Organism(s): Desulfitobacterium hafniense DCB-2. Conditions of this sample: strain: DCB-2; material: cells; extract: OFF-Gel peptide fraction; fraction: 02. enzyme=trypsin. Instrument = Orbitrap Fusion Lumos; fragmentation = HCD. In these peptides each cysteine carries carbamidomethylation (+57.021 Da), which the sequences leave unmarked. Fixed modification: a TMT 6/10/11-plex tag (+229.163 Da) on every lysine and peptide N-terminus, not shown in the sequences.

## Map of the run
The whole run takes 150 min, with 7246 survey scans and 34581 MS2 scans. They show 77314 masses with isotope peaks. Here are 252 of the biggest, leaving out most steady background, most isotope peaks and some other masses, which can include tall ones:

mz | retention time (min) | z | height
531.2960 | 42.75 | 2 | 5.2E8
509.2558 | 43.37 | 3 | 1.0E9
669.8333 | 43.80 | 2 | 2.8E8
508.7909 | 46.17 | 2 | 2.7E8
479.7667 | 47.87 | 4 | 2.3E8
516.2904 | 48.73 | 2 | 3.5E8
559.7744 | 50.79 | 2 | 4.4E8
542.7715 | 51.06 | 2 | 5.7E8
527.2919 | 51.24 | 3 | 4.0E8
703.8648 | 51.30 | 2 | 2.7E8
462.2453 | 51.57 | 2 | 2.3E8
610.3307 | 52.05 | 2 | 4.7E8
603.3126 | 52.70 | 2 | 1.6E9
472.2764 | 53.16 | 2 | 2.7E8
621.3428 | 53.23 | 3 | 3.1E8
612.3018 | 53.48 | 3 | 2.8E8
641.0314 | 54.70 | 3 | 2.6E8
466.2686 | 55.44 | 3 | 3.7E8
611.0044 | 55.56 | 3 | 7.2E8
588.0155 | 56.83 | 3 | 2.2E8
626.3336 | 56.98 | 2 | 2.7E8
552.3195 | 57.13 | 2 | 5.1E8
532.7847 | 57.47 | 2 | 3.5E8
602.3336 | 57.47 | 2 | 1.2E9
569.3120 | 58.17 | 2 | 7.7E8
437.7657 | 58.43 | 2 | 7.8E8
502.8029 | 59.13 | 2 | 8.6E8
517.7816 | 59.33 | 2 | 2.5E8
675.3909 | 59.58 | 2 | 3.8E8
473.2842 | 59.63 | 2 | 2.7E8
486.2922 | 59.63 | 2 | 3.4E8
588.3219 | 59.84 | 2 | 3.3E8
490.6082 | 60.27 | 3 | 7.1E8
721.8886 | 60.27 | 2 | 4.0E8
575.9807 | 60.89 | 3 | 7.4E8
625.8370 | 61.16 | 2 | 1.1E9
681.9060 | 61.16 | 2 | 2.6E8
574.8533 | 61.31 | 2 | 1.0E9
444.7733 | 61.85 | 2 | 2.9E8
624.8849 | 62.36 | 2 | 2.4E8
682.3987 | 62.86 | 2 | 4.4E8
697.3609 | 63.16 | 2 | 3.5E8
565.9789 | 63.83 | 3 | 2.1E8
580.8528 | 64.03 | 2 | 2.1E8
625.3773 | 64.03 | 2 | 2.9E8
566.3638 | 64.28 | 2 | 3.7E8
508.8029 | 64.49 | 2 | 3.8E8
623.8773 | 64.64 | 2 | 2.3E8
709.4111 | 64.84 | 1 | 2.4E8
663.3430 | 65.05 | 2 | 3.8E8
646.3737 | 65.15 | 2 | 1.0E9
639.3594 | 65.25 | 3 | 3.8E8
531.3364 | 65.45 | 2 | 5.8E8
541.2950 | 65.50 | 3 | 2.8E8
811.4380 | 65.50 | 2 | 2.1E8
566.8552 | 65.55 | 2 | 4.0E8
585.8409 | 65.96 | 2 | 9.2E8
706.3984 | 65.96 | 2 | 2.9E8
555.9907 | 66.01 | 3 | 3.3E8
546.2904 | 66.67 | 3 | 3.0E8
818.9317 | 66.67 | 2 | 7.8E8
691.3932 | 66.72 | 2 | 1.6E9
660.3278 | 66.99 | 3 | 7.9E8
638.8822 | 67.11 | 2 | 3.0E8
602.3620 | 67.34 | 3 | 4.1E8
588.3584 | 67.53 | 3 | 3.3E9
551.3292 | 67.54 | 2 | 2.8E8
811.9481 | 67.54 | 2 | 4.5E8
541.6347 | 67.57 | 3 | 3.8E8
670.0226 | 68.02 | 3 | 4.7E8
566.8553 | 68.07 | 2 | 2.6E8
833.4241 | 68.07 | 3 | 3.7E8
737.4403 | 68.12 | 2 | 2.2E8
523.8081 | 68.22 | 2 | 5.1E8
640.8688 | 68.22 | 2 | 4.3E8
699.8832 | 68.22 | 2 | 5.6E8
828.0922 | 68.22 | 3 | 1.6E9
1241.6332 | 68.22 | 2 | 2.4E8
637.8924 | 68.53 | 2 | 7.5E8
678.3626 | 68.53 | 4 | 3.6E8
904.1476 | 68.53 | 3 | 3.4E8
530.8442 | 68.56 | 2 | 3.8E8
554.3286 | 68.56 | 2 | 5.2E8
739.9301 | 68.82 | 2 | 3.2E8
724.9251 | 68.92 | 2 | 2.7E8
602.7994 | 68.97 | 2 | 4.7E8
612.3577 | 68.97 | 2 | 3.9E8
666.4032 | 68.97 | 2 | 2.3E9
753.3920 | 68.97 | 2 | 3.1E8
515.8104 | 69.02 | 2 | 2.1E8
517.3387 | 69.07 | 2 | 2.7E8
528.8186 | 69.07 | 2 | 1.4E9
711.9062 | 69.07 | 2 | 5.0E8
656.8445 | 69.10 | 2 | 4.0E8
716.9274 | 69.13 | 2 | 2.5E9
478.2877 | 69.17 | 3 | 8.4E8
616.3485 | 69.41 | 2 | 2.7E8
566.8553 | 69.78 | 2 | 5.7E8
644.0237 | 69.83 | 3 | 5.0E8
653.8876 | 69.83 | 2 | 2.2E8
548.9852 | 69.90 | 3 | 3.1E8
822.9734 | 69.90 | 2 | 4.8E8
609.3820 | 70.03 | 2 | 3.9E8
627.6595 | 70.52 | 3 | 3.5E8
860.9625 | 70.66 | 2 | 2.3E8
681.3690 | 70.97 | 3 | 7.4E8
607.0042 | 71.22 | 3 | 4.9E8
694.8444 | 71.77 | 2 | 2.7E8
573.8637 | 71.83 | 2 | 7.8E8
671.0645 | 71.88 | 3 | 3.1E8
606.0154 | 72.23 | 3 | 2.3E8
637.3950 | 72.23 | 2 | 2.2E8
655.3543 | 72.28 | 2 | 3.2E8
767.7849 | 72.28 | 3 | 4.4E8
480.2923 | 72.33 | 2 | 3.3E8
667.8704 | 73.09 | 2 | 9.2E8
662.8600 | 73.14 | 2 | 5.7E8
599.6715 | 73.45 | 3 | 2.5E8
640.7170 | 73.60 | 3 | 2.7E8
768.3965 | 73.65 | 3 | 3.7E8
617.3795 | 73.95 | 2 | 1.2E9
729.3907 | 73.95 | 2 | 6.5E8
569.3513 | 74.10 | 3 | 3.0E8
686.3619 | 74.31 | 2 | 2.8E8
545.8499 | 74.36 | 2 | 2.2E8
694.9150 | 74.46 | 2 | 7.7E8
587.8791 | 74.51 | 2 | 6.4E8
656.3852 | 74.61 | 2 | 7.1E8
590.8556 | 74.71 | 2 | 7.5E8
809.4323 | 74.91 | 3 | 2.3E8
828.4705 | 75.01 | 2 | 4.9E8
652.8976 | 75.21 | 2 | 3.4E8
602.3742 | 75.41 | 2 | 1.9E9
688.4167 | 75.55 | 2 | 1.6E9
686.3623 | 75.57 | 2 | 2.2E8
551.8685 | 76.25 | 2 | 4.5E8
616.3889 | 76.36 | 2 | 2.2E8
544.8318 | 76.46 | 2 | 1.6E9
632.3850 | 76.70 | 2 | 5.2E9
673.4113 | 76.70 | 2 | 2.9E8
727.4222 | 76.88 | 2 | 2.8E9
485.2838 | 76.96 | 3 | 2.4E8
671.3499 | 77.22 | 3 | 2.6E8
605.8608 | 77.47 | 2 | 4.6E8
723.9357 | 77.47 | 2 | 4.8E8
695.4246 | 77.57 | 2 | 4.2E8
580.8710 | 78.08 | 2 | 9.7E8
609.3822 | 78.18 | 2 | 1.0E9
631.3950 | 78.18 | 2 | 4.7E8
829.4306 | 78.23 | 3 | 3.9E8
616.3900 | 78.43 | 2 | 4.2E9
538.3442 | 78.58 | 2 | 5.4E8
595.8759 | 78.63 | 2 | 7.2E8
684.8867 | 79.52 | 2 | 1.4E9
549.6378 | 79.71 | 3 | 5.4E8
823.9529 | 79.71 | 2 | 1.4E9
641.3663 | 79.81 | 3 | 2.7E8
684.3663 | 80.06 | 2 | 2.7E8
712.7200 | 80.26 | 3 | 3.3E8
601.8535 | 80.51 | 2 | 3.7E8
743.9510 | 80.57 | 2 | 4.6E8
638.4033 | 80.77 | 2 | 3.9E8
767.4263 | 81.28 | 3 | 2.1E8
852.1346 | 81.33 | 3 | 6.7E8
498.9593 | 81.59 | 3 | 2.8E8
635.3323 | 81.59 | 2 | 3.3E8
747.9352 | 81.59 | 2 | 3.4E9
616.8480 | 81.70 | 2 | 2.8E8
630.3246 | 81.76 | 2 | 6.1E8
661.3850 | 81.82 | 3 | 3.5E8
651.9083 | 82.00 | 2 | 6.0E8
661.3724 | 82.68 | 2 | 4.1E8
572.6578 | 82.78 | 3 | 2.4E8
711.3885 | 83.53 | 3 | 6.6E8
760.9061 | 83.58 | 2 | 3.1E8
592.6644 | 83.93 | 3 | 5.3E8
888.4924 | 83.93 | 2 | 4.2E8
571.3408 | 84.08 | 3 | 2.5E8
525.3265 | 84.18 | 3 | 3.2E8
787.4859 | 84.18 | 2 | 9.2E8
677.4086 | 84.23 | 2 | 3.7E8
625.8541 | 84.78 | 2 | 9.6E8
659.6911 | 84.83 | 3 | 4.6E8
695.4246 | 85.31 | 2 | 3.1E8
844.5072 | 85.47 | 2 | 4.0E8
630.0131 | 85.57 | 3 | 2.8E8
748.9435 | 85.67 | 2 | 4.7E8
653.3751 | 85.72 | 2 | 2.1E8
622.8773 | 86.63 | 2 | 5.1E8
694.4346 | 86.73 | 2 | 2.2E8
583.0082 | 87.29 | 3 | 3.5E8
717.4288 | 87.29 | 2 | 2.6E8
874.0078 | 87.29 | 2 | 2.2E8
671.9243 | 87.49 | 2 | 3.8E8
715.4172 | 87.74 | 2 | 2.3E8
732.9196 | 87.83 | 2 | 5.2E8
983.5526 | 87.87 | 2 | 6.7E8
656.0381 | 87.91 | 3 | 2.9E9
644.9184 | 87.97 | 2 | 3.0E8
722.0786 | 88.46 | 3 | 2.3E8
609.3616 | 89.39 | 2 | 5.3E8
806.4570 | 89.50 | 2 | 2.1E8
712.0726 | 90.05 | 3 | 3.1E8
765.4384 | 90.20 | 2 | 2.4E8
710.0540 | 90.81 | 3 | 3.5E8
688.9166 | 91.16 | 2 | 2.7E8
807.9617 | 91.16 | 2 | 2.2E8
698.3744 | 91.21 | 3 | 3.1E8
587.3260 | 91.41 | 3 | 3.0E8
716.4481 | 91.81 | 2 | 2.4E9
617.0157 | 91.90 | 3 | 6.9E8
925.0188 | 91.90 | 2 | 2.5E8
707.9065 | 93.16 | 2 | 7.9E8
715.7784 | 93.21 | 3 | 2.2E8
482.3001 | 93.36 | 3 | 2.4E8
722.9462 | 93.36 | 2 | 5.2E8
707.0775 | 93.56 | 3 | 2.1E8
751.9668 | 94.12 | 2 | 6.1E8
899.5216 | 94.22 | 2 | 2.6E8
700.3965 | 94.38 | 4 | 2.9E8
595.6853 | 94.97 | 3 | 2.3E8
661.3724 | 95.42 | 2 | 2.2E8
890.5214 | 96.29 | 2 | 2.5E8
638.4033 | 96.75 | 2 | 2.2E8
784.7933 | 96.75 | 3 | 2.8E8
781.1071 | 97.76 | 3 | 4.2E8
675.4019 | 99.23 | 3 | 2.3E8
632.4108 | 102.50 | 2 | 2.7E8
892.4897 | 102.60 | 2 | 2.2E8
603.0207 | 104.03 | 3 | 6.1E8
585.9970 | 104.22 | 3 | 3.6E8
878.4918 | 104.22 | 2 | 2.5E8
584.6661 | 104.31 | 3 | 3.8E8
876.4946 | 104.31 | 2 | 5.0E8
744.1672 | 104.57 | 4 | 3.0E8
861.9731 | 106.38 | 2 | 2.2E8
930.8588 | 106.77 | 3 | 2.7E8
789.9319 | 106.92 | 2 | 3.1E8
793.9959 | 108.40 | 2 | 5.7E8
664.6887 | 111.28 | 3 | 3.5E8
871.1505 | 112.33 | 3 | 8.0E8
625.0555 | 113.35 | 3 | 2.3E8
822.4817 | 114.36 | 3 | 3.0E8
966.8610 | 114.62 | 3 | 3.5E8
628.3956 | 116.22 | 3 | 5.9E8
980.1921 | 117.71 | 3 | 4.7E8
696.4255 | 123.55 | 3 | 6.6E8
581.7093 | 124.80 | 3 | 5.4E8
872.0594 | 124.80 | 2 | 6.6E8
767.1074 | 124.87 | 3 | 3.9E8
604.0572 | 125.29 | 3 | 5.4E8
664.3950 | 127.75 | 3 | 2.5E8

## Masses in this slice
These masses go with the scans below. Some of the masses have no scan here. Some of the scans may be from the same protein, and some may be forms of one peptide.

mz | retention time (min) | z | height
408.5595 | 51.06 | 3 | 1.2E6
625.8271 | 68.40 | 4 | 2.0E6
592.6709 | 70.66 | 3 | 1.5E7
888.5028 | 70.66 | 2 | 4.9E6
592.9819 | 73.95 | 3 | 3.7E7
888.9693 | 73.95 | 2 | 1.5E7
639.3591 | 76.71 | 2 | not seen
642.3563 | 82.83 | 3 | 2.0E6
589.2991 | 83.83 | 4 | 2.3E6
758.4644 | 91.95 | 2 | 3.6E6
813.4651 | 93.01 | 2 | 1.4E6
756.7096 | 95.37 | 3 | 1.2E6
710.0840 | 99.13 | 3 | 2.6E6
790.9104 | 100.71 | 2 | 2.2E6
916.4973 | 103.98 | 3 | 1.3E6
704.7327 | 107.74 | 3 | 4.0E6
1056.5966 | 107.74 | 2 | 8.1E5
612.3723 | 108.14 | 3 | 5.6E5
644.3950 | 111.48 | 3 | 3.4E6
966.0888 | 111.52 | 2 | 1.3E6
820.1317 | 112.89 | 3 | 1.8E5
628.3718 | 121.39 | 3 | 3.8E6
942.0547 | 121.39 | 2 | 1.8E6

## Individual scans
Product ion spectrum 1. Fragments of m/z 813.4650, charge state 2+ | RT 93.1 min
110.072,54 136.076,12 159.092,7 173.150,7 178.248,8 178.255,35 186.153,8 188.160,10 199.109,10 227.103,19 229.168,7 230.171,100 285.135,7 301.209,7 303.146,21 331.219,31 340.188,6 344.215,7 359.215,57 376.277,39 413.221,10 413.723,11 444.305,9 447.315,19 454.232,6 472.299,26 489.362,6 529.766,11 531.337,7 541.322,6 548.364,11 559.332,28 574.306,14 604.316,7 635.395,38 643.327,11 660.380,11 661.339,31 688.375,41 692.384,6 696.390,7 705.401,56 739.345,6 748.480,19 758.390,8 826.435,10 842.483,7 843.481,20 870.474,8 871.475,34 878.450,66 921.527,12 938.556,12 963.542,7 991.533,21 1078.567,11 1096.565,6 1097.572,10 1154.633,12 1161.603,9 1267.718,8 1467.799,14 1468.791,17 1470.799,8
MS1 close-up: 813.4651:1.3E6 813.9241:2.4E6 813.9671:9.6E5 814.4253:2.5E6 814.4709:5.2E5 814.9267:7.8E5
Marked peaks:
376.28 → y1 +K
447.32 → y2 +A
548.36 → y3 +T
635.40 → y4 +S
748.48 → y5 +I
938.56 → y6 +W[Trp->Kynurenin]
1154.63 → y8 +SE
1267.72 → y9 +L
359.22 → b1 +E
472.30 → b2 +L
559.33 → b3 +S
688.38 → b4 +E
878.45 → b5 +W[Trp->Kynurenin]
991.53 → b6 +I
1078.57 → b7 +S
921.53 → y6-17
541.32 → b3-18
1161.60 → b8-18
331.22 → a1
444.31 → a2
531.34 → a3
660.38 → a4
963.54 → a6
159.09 → Imm-W
230.17 → whole tag
Putative IDs: {"ELSEW[Trp->Kynurenin]ISTAK": "highly likely"}

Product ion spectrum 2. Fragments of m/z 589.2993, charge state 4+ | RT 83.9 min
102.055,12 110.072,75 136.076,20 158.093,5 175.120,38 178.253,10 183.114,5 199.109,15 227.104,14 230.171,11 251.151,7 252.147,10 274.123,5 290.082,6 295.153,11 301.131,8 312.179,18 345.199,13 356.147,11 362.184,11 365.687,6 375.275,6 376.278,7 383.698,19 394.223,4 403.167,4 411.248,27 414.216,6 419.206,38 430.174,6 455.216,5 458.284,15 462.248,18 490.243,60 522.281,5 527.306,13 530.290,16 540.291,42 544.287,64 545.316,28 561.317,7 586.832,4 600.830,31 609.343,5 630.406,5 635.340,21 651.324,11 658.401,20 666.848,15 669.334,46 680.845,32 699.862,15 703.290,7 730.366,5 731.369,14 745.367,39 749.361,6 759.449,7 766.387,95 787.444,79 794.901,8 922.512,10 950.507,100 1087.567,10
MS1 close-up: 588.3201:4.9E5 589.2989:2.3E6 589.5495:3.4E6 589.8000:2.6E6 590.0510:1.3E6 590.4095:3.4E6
Marked peaks:
175.12 → y1 +R
312.18 → y2 +H
411.25 → y3 +V
540.29 → y4 +E
669.33 → y5 +E
766.39 → y6 +P
383.70 → y6(2+)
345.20 → b1 +D
458.28 → b2 +I
545.32 → b3 +S
658.40 → b4 +L
787.44 → b5 +E
950.51 → b6 +Y
1087.57 → b7 +H
544.29 → b7(2+)
600.83 → b8(2+) +L
680.85 → b9(2+) +C
745.37 → b10(2+) +E
794.90 → b11(2+) +V
158.09 → y1-17
295.15 → y2-17
394.22 → y3-17
522.28 → y4-18
651.32 → y5-18
749.36 → y6-17
527.31 → b3-18
630.41 → a4
759.45 → a5
922.51 → a6
199.11 → int(PE-28)
227.10 → int(PE)
251.15 → int(HL)
274.12 → int(LC)
290.08 → int(CE)
301.13 → int(YH)
356.15 → int(PEE)
403.17 → int(LCE)
414.22 → int(YHL)
430.17 → int(EYH)
455.22 → int(EVPE)
102.06 → Imm-E
110.07 → Imm-H
136.08 → Imm-Y
230.17 → whole tag
Putative IDs: {"DISLEYHLCEVPEEVHR": "almost certain"}

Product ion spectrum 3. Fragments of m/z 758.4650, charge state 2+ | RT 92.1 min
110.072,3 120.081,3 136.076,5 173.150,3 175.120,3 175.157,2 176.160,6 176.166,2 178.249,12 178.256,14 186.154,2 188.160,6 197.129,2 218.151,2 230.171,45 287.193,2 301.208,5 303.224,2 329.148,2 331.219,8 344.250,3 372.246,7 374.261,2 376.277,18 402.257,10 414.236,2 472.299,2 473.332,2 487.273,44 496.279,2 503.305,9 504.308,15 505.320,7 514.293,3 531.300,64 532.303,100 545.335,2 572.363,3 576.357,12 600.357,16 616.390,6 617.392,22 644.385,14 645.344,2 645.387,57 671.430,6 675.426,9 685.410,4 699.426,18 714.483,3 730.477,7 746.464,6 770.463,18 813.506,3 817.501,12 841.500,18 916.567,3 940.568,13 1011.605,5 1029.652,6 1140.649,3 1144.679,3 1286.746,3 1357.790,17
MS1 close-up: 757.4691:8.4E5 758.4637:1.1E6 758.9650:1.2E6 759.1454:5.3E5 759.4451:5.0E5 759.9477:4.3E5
Marked peaks: none
Putative IDs: no peptide assigned

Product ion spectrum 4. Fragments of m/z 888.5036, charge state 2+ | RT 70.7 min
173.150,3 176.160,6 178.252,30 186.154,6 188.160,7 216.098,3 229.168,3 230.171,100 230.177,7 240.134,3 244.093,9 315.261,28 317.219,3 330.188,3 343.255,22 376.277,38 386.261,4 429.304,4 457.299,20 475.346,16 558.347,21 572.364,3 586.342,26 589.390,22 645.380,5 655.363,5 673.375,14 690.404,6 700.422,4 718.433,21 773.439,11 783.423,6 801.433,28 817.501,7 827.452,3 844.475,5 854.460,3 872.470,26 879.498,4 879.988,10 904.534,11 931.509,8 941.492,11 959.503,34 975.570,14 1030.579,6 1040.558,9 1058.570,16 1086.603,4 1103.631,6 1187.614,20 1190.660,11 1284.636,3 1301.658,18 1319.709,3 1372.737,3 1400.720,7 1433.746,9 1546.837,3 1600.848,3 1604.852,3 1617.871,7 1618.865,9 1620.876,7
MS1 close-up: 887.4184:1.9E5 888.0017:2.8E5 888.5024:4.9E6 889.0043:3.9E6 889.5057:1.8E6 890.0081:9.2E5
Marked peaks:
376.28 → y1 +K
475.35 → y2 +V
589.39 → y3 +N
718.43 → y4 +E
817.50 → y5 +V
904.53 → y6 +S
975.57 → y7 +A
1103.63 → y8 +Q
1190.66 → y9 +S
1319.71 → y10 +E
1433.75 → y11 +N
343.26 → b1 +I
457.30 → b2 +N
586.34 → b3 +E
673.38 → b4 +S
801.43 → b5 +Q
872.47 → b6 +A
959.50 → b7 +S
1058.57 → b8 +V
1187.61 → b9 +E
1301.66 → b10 +N
1400.72 → b11 +V
572.36 → y3-17
700.42 → y4-18
1086.60 → y8-17
655.36 → b4-18
783.42 → b5-18
854.46 → b6-18
941.49 → b7-18
1040.56 → b8-18
1284.64 → b10-17
315.26 → a1
429.30 → a2
558.35 → a3
645.38 → a4
773.44 → a5
844.48 → a6
931.51 → a7
1030.58 → a8
1372.74 → a11
879.50 → p-18(2+)
879.99 → p-17(2+)
216.10 → int(SQ)
244.09 → int(NE)
230.17 → whole tag
Putative IDs: {"INESQASVENVK": "almost certain"}

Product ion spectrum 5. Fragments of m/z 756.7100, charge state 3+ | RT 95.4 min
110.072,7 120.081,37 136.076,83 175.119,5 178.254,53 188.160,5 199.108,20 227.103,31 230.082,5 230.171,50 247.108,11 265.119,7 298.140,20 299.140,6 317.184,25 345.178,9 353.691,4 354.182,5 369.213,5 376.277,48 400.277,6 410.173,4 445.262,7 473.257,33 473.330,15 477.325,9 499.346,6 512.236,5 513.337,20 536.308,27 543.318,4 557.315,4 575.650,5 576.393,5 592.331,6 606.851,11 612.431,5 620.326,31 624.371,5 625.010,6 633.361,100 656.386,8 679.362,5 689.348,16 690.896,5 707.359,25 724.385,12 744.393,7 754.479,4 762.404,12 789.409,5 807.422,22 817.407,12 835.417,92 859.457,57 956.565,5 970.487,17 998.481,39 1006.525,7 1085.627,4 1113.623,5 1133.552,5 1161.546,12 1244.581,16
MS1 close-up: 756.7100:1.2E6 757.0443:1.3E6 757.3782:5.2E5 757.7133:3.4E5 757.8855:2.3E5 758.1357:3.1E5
Marked peaks:
376.28 → y1 +K
536.31 → y2 +C
633.36 → y3 +P
317.18 → y3(2+)
762.40 → y4 +E
859.46 → y5 +P
1006.53 → y6 +F
473.26 → b3 +GGE
620.33 → b4 +F
707.36 → b5 +S
835.42 → b6 +Q
998.48 → b7 +Y
1161.55 → b8 +Y
744.39 → y4-18
689.35 → b5-18
817.41 → b6-18
1244.58 → b9-18
445.26 → a3
592.33 → a4
679.36 → a5
807.42 → a6
970.49 → a7
1133.55 → a8
199.11 → int(PE-28)
227.10 → int(PE)
247.11 → int(YT-18)
265.12 → int(YT)
120.08 → Imm-F
136.08 → Imm-Y
230.17 → whole tag
Putative IDs: {"GGEFSQYYTFPEPCK": "almost certain"}

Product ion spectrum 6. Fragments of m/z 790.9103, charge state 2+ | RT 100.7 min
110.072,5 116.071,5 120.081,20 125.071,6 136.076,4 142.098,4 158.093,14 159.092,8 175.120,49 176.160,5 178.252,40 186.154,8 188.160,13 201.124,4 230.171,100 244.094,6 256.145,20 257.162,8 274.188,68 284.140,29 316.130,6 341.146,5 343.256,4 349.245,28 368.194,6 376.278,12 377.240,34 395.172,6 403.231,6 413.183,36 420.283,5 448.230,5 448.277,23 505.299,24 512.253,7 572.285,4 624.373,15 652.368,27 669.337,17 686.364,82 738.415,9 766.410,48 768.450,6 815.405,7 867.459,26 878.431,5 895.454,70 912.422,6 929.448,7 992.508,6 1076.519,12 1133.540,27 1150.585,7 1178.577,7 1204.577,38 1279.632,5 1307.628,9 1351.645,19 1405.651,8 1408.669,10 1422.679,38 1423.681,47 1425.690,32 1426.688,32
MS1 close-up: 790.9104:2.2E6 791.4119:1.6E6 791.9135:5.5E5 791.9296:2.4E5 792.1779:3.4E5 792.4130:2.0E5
Marked peaks:
175.12 → y1 +R
274.19 → y2 +V
403.23 → y3 +E
686.36 → y5 +PW
815.41 → y6 +E
929.45 → y7 +N
1076.52 → y8 +F
1133.54 → y9 +G
1204.58 → y10 +A
377.24 → b1 +F
448.28 → b2 +A
505.30 → b3 +G
652.37 → b4 +F
766.41 → b5 +N
895.45 → b6 +E
992.51 → b7 +P
1178.58 → b8 +W
1307.63 → b9 +E
158.09 → y1-17
257.16 → y2-17
572.29 → y4-17
669.34 → y5-17
912.42 → y7-17
878.43 → b6-17
349.25 → a1
420.28 → a2
624.37 → a4
738.42 → a5
867.46 → a6
1150.59 → a8
1279.63 → a9
244.09 → int(NE)
256.15 → int(PW-28)
284.14 → int(PW)
316.13 → int(WE)
341.15 → int(NEP)
395.17 → int(EPW-18)
413.18 → int(EPW)
512.25 → int(PWEV)
120.08 → Imm-F
159.09 → Imm-W
230.17 → whole tag
Putative IDs: {"FAGFNEPWEVR": "almost certain"}

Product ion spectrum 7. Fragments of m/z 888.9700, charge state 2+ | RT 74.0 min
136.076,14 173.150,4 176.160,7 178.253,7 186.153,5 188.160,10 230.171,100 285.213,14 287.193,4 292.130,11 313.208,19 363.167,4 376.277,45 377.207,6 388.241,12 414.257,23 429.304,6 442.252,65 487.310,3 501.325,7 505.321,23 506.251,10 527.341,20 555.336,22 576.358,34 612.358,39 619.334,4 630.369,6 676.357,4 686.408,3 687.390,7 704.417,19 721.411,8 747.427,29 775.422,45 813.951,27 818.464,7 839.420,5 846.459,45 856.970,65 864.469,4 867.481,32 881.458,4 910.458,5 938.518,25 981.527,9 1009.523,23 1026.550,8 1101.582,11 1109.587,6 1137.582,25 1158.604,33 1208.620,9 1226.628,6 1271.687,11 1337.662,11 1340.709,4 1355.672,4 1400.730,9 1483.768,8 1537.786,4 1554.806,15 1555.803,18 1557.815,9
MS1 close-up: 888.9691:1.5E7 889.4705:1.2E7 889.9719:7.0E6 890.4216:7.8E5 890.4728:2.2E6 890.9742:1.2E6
Marked peaks:
376.28 → y1 +K
505.32 → y2 +E
576.36 → y3 +A
704.42 → y4 +Q
867.48 → y5 +Y
938.52 → y6 +A
1101.58 → y7 +Y
1158.60 → y8 +G
1271.69 → y9 +I
1400.73 → y10 +E
377.21 → b1 +M[Oxidation]
506.25 → b2 +E
619.33 → b3 +I
676.36 → b4 +G
839.42 → b5 +Y
910.46 → b6 +A
487.31 → y2-18
686.41 → y4-18
687.39 → y4-17
442.25 → b2-64
555.34 → b3-64
612.36 → b4-64
775.42 → b5-64
846.46 → b6-64
1009.52 → b7-64
1137.58 → b8-64
1208.62 → b9-64
1337.66 → b10-64
856.97 → p-64(2+)
292.13 → int(GYA)
363.17 → int(AYQ)
136.08 → Imm-Y
230.17 → whole tag
Putative IDs: {"M[Oxidation]EIGYAYQAEK": "almost certain"}

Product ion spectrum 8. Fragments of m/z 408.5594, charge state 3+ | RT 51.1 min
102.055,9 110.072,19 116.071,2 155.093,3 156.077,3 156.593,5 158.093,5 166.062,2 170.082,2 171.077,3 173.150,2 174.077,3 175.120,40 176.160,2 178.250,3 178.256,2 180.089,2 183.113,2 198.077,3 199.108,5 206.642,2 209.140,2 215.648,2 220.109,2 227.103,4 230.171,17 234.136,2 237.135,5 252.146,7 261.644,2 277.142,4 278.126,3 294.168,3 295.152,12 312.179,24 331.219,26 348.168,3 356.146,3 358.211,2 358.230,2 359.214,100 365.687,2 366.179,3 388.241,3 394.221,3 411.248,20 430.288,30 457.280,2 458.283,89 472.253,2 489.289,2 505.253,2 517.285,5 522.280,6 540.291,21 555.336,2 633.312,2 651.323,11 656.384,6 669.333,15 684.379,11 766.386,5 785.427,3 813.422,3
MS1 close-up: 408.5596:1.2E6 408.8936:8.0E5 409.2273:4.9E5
Relative to scan 2, the neutral mass is about 1130.51 Da lighter. Shared peaks include scan 2's y1, y2, y3, y4, y5 and y6.
Marked peaks:
175.12 → y1 +R
312.18 → y2 +H
156.59 → y2(2+)
411.25 → y3 +V
540.29 → y4 +E
669.33 → y5 +E
766.39 → y6 +P
359.21 → b1 +E
458.28 → b2 +V
555.34 → b3 +P
684.38 → b4 +E
813.42 → b5 +E
158.09 → y1-17
294.17 → y2-18
295.15 → y2-17
394.22 → y3-17
522.28 → y4-18
261.64 → y4-18(2+)
651.32 → y5-18
331.22 → a1
430.29 → a2
656.38 → a4
785.43 → a5
199.11 → int(PE-28)
209.14 → int(VH-28)
227.10 → int(PE)
237.14 → int(VH)
348.17 → int(EVH-18)
356.15 → int(PEE)
366.18 → int(EVH)
102.06 → Imm-E
110.07 → Imm-H
230.17 → whole tag
Putative IDs: {"EVPEEVHR": "almost certain"}

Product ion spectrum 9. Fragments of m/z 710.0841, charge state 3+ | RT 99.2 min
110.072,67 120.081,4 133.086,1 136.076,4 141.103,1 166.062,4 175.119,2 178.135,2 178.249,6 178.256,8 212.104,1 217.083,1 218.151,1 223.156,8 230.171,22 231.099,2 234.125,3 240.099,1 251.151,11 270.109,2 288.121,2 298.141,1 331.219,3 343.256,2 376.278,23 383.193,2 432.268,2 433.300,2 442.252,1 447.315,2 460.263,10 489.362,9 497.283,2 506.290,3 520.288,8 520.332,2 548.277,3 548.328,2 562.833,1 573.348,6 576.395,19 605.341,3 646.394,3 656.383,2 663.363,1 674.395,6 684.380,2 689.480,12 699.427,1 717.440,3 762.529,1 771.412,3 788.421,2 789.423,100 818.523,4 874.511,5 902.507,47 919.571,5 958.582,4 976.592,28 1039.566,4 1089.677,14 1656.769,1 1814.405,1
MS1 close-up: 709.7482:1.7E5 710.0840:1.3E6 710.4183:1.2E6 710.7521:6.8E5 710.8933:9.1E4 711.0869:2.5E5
Marked peaks:
376.28 → y1 +K
489.36 → y2 +L
576.40 → y3 +S
689.48 → y4 +L
818.52 → y5 +E
919.57 → y6 +T
976.59 → y7 +G
1089.68 → y8 +I
331.22 → b1 +T
460.26 → b2 +E
573.35 → b3 +L
674.40 → b4 +T
789.42 → b5 +D
902.51 → b6 +I
1039.57 → b7 +H
520.29 → b7(2+)
605.34 → b9(2+) +IG
958.58 → y7-18
442.25 → b2-18
656.38 → b4-18
771.41 → b5-18
432.27 → a2
874.51 → a6
217.08 → int(TD)
223.16 → int(IH-28)
231.10 → int(TE)
251.15 → int(IH)
270.11 → int(GTE-18)
288.12 → int(GTE)
110.07 → Imm-H
230.17 → whole tag
Putative IDs: {"TELTDIHIGTELSLK": "almost certain"}

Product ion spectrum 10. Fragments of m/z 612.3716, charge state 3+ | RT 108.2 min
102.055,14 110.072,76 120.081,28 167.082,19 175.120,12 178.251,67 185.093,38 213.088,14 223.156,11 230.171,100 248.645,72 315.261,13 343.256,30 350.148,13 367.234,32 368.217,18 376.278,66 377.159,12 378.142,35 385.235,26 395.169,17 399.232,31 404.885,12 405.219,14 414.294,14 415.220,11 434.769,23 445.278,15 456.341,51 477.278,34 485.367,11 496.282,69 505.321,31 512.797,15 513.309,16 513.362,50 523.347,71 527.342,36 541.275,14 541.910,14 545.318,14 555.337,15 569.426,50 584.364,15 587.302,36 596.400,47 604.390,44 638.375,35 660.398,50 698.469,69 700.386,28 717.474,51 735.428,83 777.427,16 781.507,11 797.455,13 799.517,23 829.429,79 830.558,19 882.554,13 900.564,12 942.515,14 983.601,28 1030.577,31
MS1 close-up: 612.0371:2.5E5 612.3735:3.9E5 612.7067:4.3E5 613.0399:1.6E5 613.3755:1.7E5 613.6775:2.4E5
Marked peaks:
376.28 → y1 +K
523.35 → y2 +F
638.38 → y3 +D
735.43 → y4 +P
368.22 → y4(2+)
343.26 → b1 +L
456.34 → b2 +I
569.43 → b3 +I
698.47 → b4 +E
799.52 → b5 +T
900.56 → b6 +T
781.51 → b5-18
882.55 → b6-18
983.60 → b7-18
315.26 → a1
102.06 → Imm-E
120.08 → Imm-F
230.17 → whole tag
Putative IDs: {"LIIETTTVPDFK": "almost certain"}

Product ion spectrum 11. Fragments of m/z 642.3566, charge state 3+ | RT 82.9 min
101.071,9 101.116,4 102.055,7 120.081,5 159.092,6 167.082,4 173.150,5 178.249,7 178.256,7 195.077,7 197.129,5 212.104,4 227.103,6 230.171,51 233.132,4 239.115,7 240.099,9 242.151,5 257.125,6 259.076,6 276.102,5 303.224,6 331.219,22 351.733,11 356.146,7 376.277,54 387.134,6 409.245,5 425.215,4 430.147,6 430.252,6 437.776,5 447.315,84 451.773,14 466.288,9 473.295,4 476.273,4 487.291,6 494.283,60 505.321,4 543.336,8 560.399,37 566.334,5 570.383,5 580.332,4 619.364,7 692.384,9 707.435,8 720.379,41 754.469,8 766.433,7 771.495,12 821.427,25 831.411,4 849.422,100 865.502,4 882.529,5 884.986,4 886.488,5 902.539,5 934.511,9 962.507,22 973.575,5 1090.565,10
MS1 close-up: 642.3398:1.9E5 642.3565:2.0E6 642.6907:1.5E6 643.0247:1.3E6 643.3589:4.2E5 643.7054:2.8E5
Marked peaks:
376.28 → y1 +K
447.32 → y2 +A
560.40 → y3 +I
707.44 → y4 +M[Oxidation]
331.22 → b1 +T
494.28 → b2 +Y
720.38 → b4 +PE
849.42 → b5 +E
962.51 → b6 +I
1090.57 → b7 +Q
771.50 → y5-64
476.27 → b2-18
831.41 → b5-18
303.22 → a1
466.29 → a2
692.38 → a4
821.43 → a5
934.51 → a6
227.10 → int(PE)
242.15 → int(IQ)
257.13 → int(QQ)
276.10 → int(QM[Oxidation])
356.15 → int(PEE)
101.07 → Imm-Q
102.06 → Imm-E
230.17 → whole tag
Putative IDs: {"TYPEEIQQM[Oxidation]IAK": "almost certain"}

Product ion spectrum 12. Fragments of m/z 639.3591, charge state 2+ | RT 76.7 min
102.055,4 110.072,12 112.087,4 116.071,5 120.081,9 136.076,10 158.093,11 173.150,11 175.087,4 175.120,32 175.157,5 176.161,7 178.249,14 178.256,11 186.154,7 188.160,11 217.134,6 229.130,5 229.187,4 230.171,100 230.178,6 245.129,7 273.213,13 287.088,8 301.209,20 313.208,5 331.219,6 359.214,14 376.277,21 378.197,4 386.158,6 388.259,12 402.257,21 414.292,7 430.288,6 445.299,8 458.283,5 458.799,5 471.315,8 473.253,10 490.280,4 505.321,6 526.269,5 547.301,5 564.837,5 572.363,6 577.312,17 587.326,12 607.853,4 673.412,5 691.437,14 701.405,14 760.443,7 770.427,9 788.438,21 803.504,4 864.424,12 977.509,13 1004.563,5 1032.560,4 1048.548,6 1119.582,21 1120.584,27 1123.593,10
Marked peaks:
175.12 → y1 +R
490.28 → y4 +PFA
577.31 → y5 +S
864.42 → y8 +GTE
977.51 → y9 +L
301.21 → b1 +A
414.29 → b2 +L
471.32 → b3 +G
572.36 → b4 +T
701.41 → b5 +E
788.44 → b6 +S
1032.56 → b8 +PF
158.09 → y1-17
229.13 → y2-17
473.25 → y4-17
770.43 → b6-18
273.21 → a1
673.41 → a5
760.44 → a6
1004.56 → a8
102.06 → Imm-E
112.09 → Imm-R-17
120.08 → Imm-F
230.17 → whole tag
Putative IDs: {"ALGTESPFAR": "almost certain"}

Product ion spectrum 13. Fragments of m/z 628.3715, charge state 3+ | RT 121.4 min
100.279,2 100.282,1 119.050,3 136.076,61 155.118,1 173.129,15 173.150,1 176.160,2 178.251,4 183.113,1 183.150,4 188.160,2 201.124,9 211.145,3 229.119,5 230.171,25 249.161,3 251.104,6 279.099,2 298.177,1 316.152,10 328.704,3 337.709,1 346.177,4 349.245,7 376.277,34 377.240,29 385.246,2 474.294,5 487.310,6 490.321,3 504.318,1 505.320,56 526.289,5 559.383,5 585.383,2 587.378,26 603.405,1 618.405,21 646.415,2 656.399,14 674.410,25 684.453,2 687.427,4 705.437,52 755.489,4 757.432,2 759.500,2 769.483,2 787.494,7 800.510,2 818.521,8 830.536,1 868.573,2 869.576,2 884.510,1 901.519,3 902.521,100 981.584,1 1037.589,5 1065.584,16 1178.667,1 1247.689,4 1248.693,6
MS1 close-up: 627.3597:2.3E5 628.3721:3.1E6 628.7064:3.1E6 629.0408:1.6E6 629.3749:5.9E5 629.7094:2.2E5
Marked peaks:
376.28 → y1 +K
505.32 → y2 +E
618.41 → y3 +L
705.44 → y4 +S
818.52 → y5 +L
981.58 → y6 +Y
377.24 → b1 +F
474.29 → b2 +P
587.38 → b3 +I
674.41 → b4 +S
787.49 → b5 +L
902.52 → b6 +D
1065.58 → b7 +Y
1178.67 → b8 +L
487.31 → y2-18
687.43 → y4-18
800.51 → y5-18
656.40 → b4-18
769.48 → b5-18
884.51 → b6-18
1247.69 → b9-18
349.25 → a1
559.38 → a3
646.42 → a4
759.50 → a5
1037.59 → a7
173.13 → int(IS-28)
183.11 → int(IS-18)
183.15 → int(PI-28)
201.12 → int(IS)
211.15 → int(PI)
229.12 → int(LD)
251.10 → int(DY-28)
279.10 → int(DY)
298.18 → int(PIS)
316.15 → int(SLD)
526.29 → int(PISLD)
136.08 → Imm-Y
230.17 → whole tag
1248.69 → b9-18+i
Putative IDs: {"FPISLDYLSLEK": "almost certain"}
Another precursor seems to contribute: LIEVALPLEAINK (3+), giving y2 490.32, b3 585.38, y3 603.41, b4 684.45, b5 755.49, b6 868.57

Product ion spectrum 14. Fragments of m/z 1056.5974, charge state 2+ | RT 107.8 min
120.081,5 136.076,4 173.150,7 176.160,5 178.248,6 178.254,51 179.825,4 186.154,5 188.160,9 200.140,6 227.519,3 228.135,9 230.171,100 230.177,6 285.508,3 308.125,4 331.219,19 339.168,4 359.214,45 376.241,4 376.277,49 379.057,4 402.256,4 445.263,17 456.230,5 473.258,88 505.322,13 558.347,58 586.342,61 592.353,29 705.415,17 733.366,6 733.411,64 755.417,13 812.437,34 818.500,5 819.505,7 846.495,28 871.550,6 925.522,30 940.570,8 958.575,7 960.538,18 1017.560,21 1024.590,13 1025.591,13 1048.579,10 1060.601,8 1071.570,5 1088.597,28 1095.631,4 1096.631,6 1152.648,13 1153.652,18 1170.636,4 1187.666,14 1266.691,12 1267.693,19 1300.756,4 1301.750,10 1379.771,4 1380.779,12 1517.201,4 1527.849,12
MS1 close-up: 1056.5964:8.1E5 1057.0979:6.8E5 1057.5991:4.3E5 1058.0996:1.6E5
Marked peaks:
376.28 → y1 +K
505.32 → y2 +E
592.35 → y3 +S
755.42 → y4 +Y
812.44 → y5 +G
925.52 → y6 +L
1024.59 → y7 +V
1095.63 → y8 +A
1152.65 → y9 +G
1266.69 → y10 +N
1379.77 → y11 +L
359.21 → b1 +E
473.26 → b2 +N
586.34 → b3 +I
733.41 → b4 +F
846.50 → b5 +L
960.54 → b6 +N
1017.56 → b7 +G
1088.60 → b8 +A
1187.67 → b9 +V
1300.76 → b10 +L
456.23 → b2-17
1071.57 → b8-17
1170.64 → b9-17
331.22 → a1
445.26 → a2
558.35 → a3
705.42 → a4
818.50 → a5
1060.60 → a8
200.14 → int(NI-28)
228.14 → int(NI)
308.13 → int(GYS)
120.08 → Imm-F
136.08 → Imm-Y
230.17 → whole tag
1025.59 → y7+i
1153.65 → y9+i
1267.69 → y10+i
Putative IDs: {"ENIFLNGAVLGYSEK": "almost certain"}

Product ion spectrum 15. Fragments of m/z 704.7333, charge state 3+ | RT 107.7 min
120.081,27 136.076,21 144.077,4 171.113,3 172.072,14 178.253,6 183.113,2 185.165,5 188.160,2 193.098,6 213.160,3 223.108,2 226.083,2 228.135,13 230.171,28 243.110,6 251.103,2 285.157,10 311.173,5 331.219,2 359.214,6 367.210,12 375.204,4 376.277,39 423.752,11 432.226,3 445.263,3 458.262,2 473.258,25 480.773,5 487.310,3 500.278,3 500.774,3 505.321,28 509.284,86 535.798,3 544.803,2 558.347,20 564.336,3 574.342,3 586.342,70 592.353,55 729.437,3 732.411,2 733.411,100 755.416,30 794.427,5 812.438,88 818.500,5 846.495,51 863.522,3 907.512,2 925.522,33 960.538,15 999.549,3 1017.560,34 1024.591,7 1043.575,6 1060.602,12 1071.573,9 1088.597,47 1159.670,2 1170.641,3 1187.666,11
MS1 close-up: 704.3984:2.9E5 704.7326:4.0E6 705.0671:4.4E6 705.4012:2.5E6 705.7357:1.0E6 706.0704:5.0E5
The same neutral mass as scan 14, at another charge and at about the same time. The peaks in common include that scan's b9, y1, y2, y3, y4, y5, y6 and y7.
Marked peaks:
376.28 → y1 +K
505.32 → y2 +E
592.35 → y3 +S
755.42 → y4 +Y
812.44 → y5 +G
925.52 → y6 +L
1024.59 → y7 +V
359.21 → b1 +E
473.26 → b2 +N
586.34 → b3 +I
733.41 → b4 +F
846.50 → b5 +L
960.54 → b6 +N
1017.56 → b7 +G
1088.60 → b8 +A
1187.67 → b9 +V
487.31 → y2-18
574.34 → y3-18
794.43 → y5-18
907.51 → y6-18
999.55 → b7-18
1071.57 → b8-17
1170.64 → b9-17
331.22 → a1
445.26 → a2
558.35 → a3
818.50 → a5
1060.60 → a8
1159.67 → a9
144.08 → int(NG-28)
171.11 → int(AV)
172.07 → int(NG)
185.17 → int(VL-28)
213.16 → int(VL)
223.11 → int(YS-28)
228.14 → int(NI)
243.11 → int(NGA)
251.10 → int(YS)
285.16 → int(LNG)
375.20 → int(NIF)
432.23 → int(FLNG)
120.08 → Imm-F
136.08 → Imm-Y
230.17 → whole tag
Putative IDs: {"ENIFLNGAVLGYSEK": "almost certain"}

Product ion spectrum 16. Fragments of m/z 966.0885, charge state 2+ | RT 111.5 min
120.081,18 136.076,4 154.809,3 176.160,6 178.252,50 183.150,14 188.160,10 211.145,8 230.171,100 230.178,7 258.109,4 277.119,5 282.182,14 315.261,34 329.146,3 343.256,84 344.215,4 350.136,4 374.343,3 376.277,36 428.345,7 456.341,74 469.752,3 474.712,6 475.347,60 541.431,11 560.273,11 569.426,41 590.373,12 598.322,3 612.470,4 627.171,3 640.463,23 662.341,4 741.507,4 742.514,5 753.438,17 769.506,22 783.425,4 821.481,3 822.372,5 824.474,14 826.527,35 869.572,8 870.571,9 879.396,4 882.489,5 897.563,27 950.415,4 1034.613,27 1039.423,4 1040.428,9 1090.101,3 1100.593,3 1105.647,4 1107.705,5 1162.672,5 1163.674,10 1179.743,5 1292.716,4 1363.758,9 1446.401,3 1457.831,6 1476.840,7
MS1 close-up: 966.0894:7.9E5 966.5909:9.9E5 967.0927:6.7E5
Marked peaks:
376.28 → y1 +K
475.35 → y2 +V
590.37 → y3 +D
753.44 → y4 +Y
824.47 → y5 +A
1034.61 → y7 +PI
1105.65 → y8 +A
1162.67 → y9 +G
343.26 → b1 +L
456.34 → b2 +L
569.43 → b3 +L
640.46 → b4 +A
769.51 → b5 +E
826.53 → b6 +G
897.56 → b7 +A
1107.71 → b9 +PI
1457.83 → y12-18
315.26 → a1
428.35 → a2
541.43 → a3
612.47 → a4
741.51 → a5
869.57 → a7
183.15 → int(PI-28)
211.15 → int(PI)
258.11 → int(AEG)
282.18 → int(API)
329.15 → int(AEGA)
350.14 → int(AYD)
560.27 → int(PIAYD)
136.08 → Imm-Y
230.17 → whole tag
870.57 → a7+i
Putative IDs: {"LLLAEGAPIAYDVK": "almost certain"}

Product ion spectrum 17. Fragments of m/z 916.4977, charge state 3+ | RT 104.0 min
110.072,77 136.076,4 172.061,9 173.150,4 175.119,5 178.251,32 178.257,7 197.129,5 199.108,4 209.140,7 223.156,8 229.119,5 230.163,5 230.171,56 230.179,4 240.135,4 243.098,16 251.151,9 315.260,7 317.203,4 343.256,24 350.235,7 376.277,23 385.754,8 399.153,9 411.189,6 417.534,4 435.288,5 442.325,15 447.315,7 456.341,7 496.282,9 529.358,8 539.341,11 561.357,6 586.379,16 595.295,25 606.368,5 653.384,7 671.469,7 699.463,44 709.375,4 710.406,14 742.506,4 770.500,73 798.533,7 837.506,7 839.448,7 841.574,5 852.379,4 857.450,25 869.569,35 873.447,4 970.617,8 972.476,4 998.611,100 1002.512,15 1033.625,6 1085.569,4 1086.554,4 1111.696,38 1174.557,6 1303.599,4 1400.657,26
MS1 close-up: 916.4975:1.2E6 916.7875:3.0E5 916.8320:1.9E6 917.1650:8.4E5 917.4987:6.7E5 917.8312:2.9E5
Marked peaks:
376.28 → y1 +K
539.34 → y2 +Y
653.38 → y3 +N
710.41 → y4 +G
839.45 → y5 +E
1002.51 → y6 +Y
1174.56 → y8 +GD
1303.60 → y9 +E
1400.66 → y10 +P
343.26 → b1 +L
442.33 → b2 +V
529.36 → b3 +S
586.38 → b4 +G
699.46 → b5 +L
770.50 → b6 +A
869.57 → b7 +V
998.61 → b8 +E
1111.70 → b9 +L
315.26 → a1
671.47 → a5
742.51 → a6
841.57 → a7
970.62 → a8
197.13 → int(VP)
223.16 → int(LH-28)
229.12 → int(VE)
251.15 → int(LH)
399.15 → int(PEGD)
110.07 → Imm-H
136.08 → Imm-Y
230.17 → whole tag
Putative IDs: {"LVSGLAVELHVPEGDYEGNYK": "almost certain"}

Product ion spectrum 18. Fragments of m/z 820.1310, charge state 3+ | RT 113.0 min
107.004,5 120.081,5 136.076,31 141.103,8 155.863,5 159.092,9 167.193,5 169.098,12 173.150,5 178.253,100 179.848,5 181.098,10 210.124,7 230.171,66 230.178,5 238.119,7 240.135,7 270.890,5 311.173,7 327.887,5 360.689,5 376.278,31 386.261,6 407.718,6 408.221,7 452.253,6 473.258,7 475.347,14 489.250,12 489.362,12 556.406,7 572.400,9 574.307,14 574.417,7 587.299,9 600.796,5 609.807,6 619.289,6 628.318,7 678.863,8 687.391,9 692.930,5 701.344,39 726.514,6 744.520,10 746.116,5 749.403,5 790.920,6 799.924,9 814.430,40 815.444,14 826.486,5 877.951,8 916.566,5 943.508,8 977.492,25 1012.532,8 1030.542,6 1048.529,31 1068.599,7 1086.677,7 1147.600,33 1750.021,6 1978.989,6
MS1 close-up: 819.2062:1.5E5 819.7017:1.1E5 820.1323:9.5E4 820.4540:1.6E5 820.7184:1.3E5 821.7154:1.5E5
Marked peaks:
376.28 → y1 +K
489.36 → y2 +L
916.57 → y6
1086.68 → y8 +LG
574.31 → b3 +SQE
687.39 → b4 +L
815.44 → b5 +Q
943.51 → b6 +Q
1030.54 → b7 +S
1012.53 → b7-18
159.09 → Imm-W
230.17 → whole tag
Putative IDs: {"SQELQQSWGVLGAENLLK": "almost certain"}

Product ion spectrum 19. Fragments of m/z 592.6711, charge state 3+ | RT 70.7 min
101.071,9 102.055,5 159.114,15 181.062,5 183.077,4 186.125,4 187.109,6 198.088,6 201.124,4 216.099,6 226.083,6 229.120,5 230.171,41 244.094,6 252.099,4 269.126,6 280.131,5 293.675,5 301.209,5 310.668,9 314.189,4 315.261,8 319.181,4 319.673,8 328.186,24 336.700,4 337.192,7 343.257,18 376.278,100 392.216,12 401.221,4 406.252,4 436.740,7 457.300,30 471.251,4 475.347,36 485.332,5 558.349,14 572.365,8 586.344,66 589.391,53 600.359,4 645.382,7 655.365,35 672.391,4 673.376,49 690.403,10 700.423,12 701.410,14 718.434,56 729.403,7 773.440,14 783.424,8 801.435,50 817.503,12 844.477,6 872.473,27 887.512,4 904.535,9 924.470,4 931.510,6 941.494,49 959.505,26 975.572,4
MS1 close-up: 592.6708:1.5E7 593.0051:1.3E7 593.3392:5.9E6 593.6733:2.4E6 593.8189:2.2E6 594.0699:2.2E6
Same neutral mass as scan 4, in a different charge state and at about the same time. The peaks in common include that scan's b7, y1, y2, y3, y4, y5, y6 and y7.
Marked peaks:
376.28 → y1 +K
475.35 → y2 +V
589.39 → y3 +N
718.43 → y4 +E
817.50 → y5 +V
904.54 → y6 +S
975.57 → y7 +A
343.26 → b1 +I
457.30 → b2 +N
586.34 → b3 +E
673.38 → b4 +S
801.44 → b5 +Q
872.47 → b6 +A
959.51 → b7 +S
572.37 → y3-17
700.42 → y4-18
701.41 → y4-17
887.51 → y6-17
655.37 → b4-18
783.42 → b5-18
941.49 → b7-18
315.26 → a1
558.35 → a3
645.38 → a4
773.44 → a5
844.48 → a6
931.51 → a7
159.11 → int(SV-28)
187.11 → int(SV)
198.09 → int(SQ-18)
201.12 → int(VE-28)
216.10 → int(SQ)
226.08 → int(NE-18)
229.12 → int(VE)
244.09 → int(NE)
101.07 → Imm-Q
102.06 → Imm-E
230.17 → whole tag
Putative IDs: {"INESQASVENVK": "almost certain"}

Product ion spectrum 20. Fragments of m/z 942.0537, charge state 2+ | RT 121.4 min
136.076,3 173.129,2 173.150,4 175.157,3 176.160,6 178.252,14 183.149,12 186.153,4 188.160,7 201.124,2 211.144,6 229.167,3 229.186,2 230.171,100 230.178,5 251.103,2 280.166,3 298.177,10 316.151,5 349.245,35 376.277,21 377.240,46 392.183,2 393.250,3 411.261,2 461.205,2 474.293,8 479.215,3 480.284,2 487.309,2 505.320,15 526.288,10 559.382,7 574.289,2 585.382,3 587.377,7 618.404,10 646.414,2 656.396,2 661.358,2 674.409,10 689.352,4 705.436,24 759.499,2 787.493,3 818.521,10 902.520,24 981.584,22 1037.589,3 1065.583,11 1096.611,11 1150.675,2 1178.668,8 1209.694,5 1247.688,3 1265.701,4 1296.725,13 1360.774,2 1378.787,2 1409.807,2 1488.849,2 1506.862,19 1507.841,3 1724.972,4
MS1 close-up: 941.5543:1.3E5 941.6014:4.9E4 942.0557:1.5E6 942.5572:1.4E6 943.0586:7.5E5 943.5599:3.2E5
Same neutral mass as scan 13, in a different charge state and at about the same time. The peaks in common include scan 13's b7, b8, y1, y2, y3, y4, y5 and y6.
Marked peaks:
376.28 → y1 +K
505.32 → y2 +E
618.40 → y3 +L
705.44 → y4 +S
818.52 → y5 +L
981.58 → y6 +Y
1096.61 → y7 +D
1209.69 → y8 +L
1296.73 → y9 +S
1409.81 → y10 +I
1506.86 → y11 +P
377.24 → b1 +F
474.29 → b2 +P
587.38 → b3 +I
674.41 → b4 +S
787.49 → b5 +L
902.52 → b6 +D
1065.58 → b7 +Y
1178.67 → b8 +L
1265.70 → b9 +S
1378.79 → b10 +L
1507.84 → b11 +E
487.31 → y2-18
1488.85 → y11-18
656.40 → b4-18
1247.69 → b9-18
1360.77 → b10-18
349.25 → a1
559.38 → a3
646.41 → a4
759.50 → a5
1037.59 → a7
1150.68 → a8
173.13 → int(IS-28)
183.15 → int(PI-28)
201.12 → int(IS)
211.14 → int(PI)
280.17 → int(PIS-18)
298.18 → int(PIS)
316.15 → int(SLD)
392.18 → int(LDY)
411.26 → int(PISL)
479.22 → int(SLDY)
526.29 → int(PISLD)
689.35 → int(PISLDY)
136.08 → Imm-Y
230.17 → whole tag
Putative IDs: {"FPISLDYLSLEK": "almost certain"}

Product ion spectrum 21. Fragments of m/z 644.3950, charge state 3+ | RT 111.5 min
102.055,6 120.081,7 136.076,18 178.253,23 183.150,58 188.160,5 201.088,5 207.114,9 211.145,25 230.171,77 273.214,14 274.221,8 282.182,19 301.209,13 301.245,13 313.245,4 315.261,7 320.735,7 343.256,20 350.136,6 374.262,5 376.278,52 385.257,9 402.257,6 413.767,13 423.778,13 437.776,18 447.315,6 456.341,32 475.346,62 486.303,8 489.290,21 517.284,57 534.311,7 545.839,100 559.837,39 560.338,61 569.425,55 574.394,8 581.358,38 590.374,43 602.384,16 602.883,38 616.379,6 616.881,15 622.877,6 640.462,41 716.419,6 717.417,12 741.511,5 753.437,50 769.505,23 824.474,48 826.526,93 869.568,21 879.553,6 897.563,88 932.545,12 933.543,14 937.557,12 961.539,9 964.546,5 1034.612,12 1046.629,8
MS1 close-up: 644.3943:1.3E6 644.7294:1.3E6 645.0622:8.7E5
The same neutral mass as scan 16, in a different charge state and at about the same time. The peaks in common include that scan's b6, b7, y1, y2, y3, y4, y5 and y7.
Marked peaks:
376.28 → y1 +K
475.35 → y2 +V
590.37 → y3 +D
753.44 → y4 +Y
824.47 → y5 +A
937.56 → y6 +I
1034.61 → y7 +P
343.26 → b1 +L
456.34 → b2 +L
569.43 → b3 +L
640.46 → b4 +A
769.51 → b5 +E
826.53 → b6 +G
897.56 → b7 +A
879.55 → b7-18
315.26 → a1
741.51 → a5
869.57 → a7
183.15 → int(PI-28)
201.09 → int(AE)
211.15 → int(PI)
282.18 → int(API)
350.14 → int(AYD)
102.06 → Imm-E
136.08 → Imm-Y
230.17 → whole tag
Putative IDs: {"LLLAEGAPIAYDVK": "almost certain"}

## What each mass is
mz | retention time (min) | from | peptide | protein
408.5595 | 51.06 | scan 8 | EVPEEVHR | Peptidase C39-like domain-containing protein (B8FT23)
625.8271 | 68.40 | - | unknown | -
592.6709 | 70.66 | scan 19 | INESQASVENVK | Uncharacterized protein (B8FW93)
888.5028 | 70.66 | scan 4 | INESQASVENVK | Uncharacterized protein (B8FW93)
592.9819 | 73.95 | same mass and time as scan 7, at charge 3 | M[Oxidation]EIGYAYQAEK | mreB
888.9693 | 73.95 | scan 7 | M[Oxidation]EIGYAYQAEK | mreB
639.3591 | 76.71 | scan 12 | ALGTESPFAR | mreB
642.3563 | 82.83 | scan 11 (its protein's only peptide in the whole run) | TYPEEIQQM[Oxidation]IAK | YdjI (B8G040) (rests on one peptide)
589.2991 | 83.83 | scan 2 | DISLEYHLCEVPEEVHR | Peptidase C39-like domain-containing protein (B8FT23)
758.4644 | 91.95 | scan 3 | unknown | -
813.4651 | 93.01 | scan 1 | ELSEW[Trp->Kynurenin]ISTAK | ABC transporter related (B8FVR6)
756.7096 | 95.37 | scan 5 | GGEFSQYYTFPEPCK | ABC transporter related (B8FVR6)
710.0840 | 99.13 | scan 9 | TELTDIHIGTELSLK | Uncharacterized protein (B8FW93)
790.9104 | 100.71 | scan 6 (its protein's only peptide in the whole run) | FAGFNEPWEVR | Restriction modification system DNA specificity domain protein (B8FSH6) (rests on one peptide)
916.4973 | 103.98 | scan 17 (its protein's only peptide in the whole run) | LVSGLAVELHVPEGDYEGNYK | Type IV pilus assembly PilZ (B8FTP8) (rests on one peptide)
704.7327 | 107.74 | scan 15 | ENIFLNGAVLGYSEK | ABC transporter related (B8FVR6)
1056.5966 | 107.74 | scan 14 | ENIFLNGAVLGYSEK | ABC transporter related (B8FVR6)
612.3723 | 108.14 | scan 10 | LIIETTTVPDFK | XkdN-like protein (B8FNU6)
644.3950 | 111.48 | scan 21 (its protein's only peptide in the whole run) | LLLAEGAPIAYDVK | Transcriptional regulator, GntR family (B8FPD0) (rests on one peptide)
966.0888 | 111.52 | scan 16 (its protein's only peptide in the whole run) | LLLAEGAPIAYDVK | Transcriptional regulator, GntR family (B8FPD0) (rests on one peptide)
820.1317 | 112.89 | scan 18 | SQELQQSWGVLGAENLLK | XkdN-like protein (B8FNU6)
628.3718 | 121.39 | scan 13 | FPISLDYLSLEK | ABC transporter related (B8FVR6)
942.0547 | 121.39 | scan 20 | FPISLDYLSLEK | ABC transporter related (B8FVR6)

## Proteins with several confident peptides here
- Scans 1, 5, 13, 14, 15 and 20: 4 peptides of ABC transporter related (Dhaf_4465, B8FVR6). These scans cover residues 112-126, 287-301, 496-507 and 633-642 of its 649 residues.
- Scans 2 and 8: 2 peptides of Peptidase C39-like domain-containing protein (Dhaf_4029, B8FT23). These scans cover residues 106-122 of its 213 residues.
- Scans 4, 9 and 19: 2 peptides of Uncharacterized protein (Dhaf_2679, B8FW93). These scans cover residues 252-266 and 291-302 of its 337 residues.
- Scans 7 and 12: 2 peptides of Cell shape-determining protein MreB (mreB, B8FVF4). These scans cover residues 88-97 and 210-220 of its 338 residues.
- Scans 10 and 18: 2 peptides of XkdN-like protein (Dhaf_1415, B8FNU6). These scans cover residues 71-100 of its 137 residues.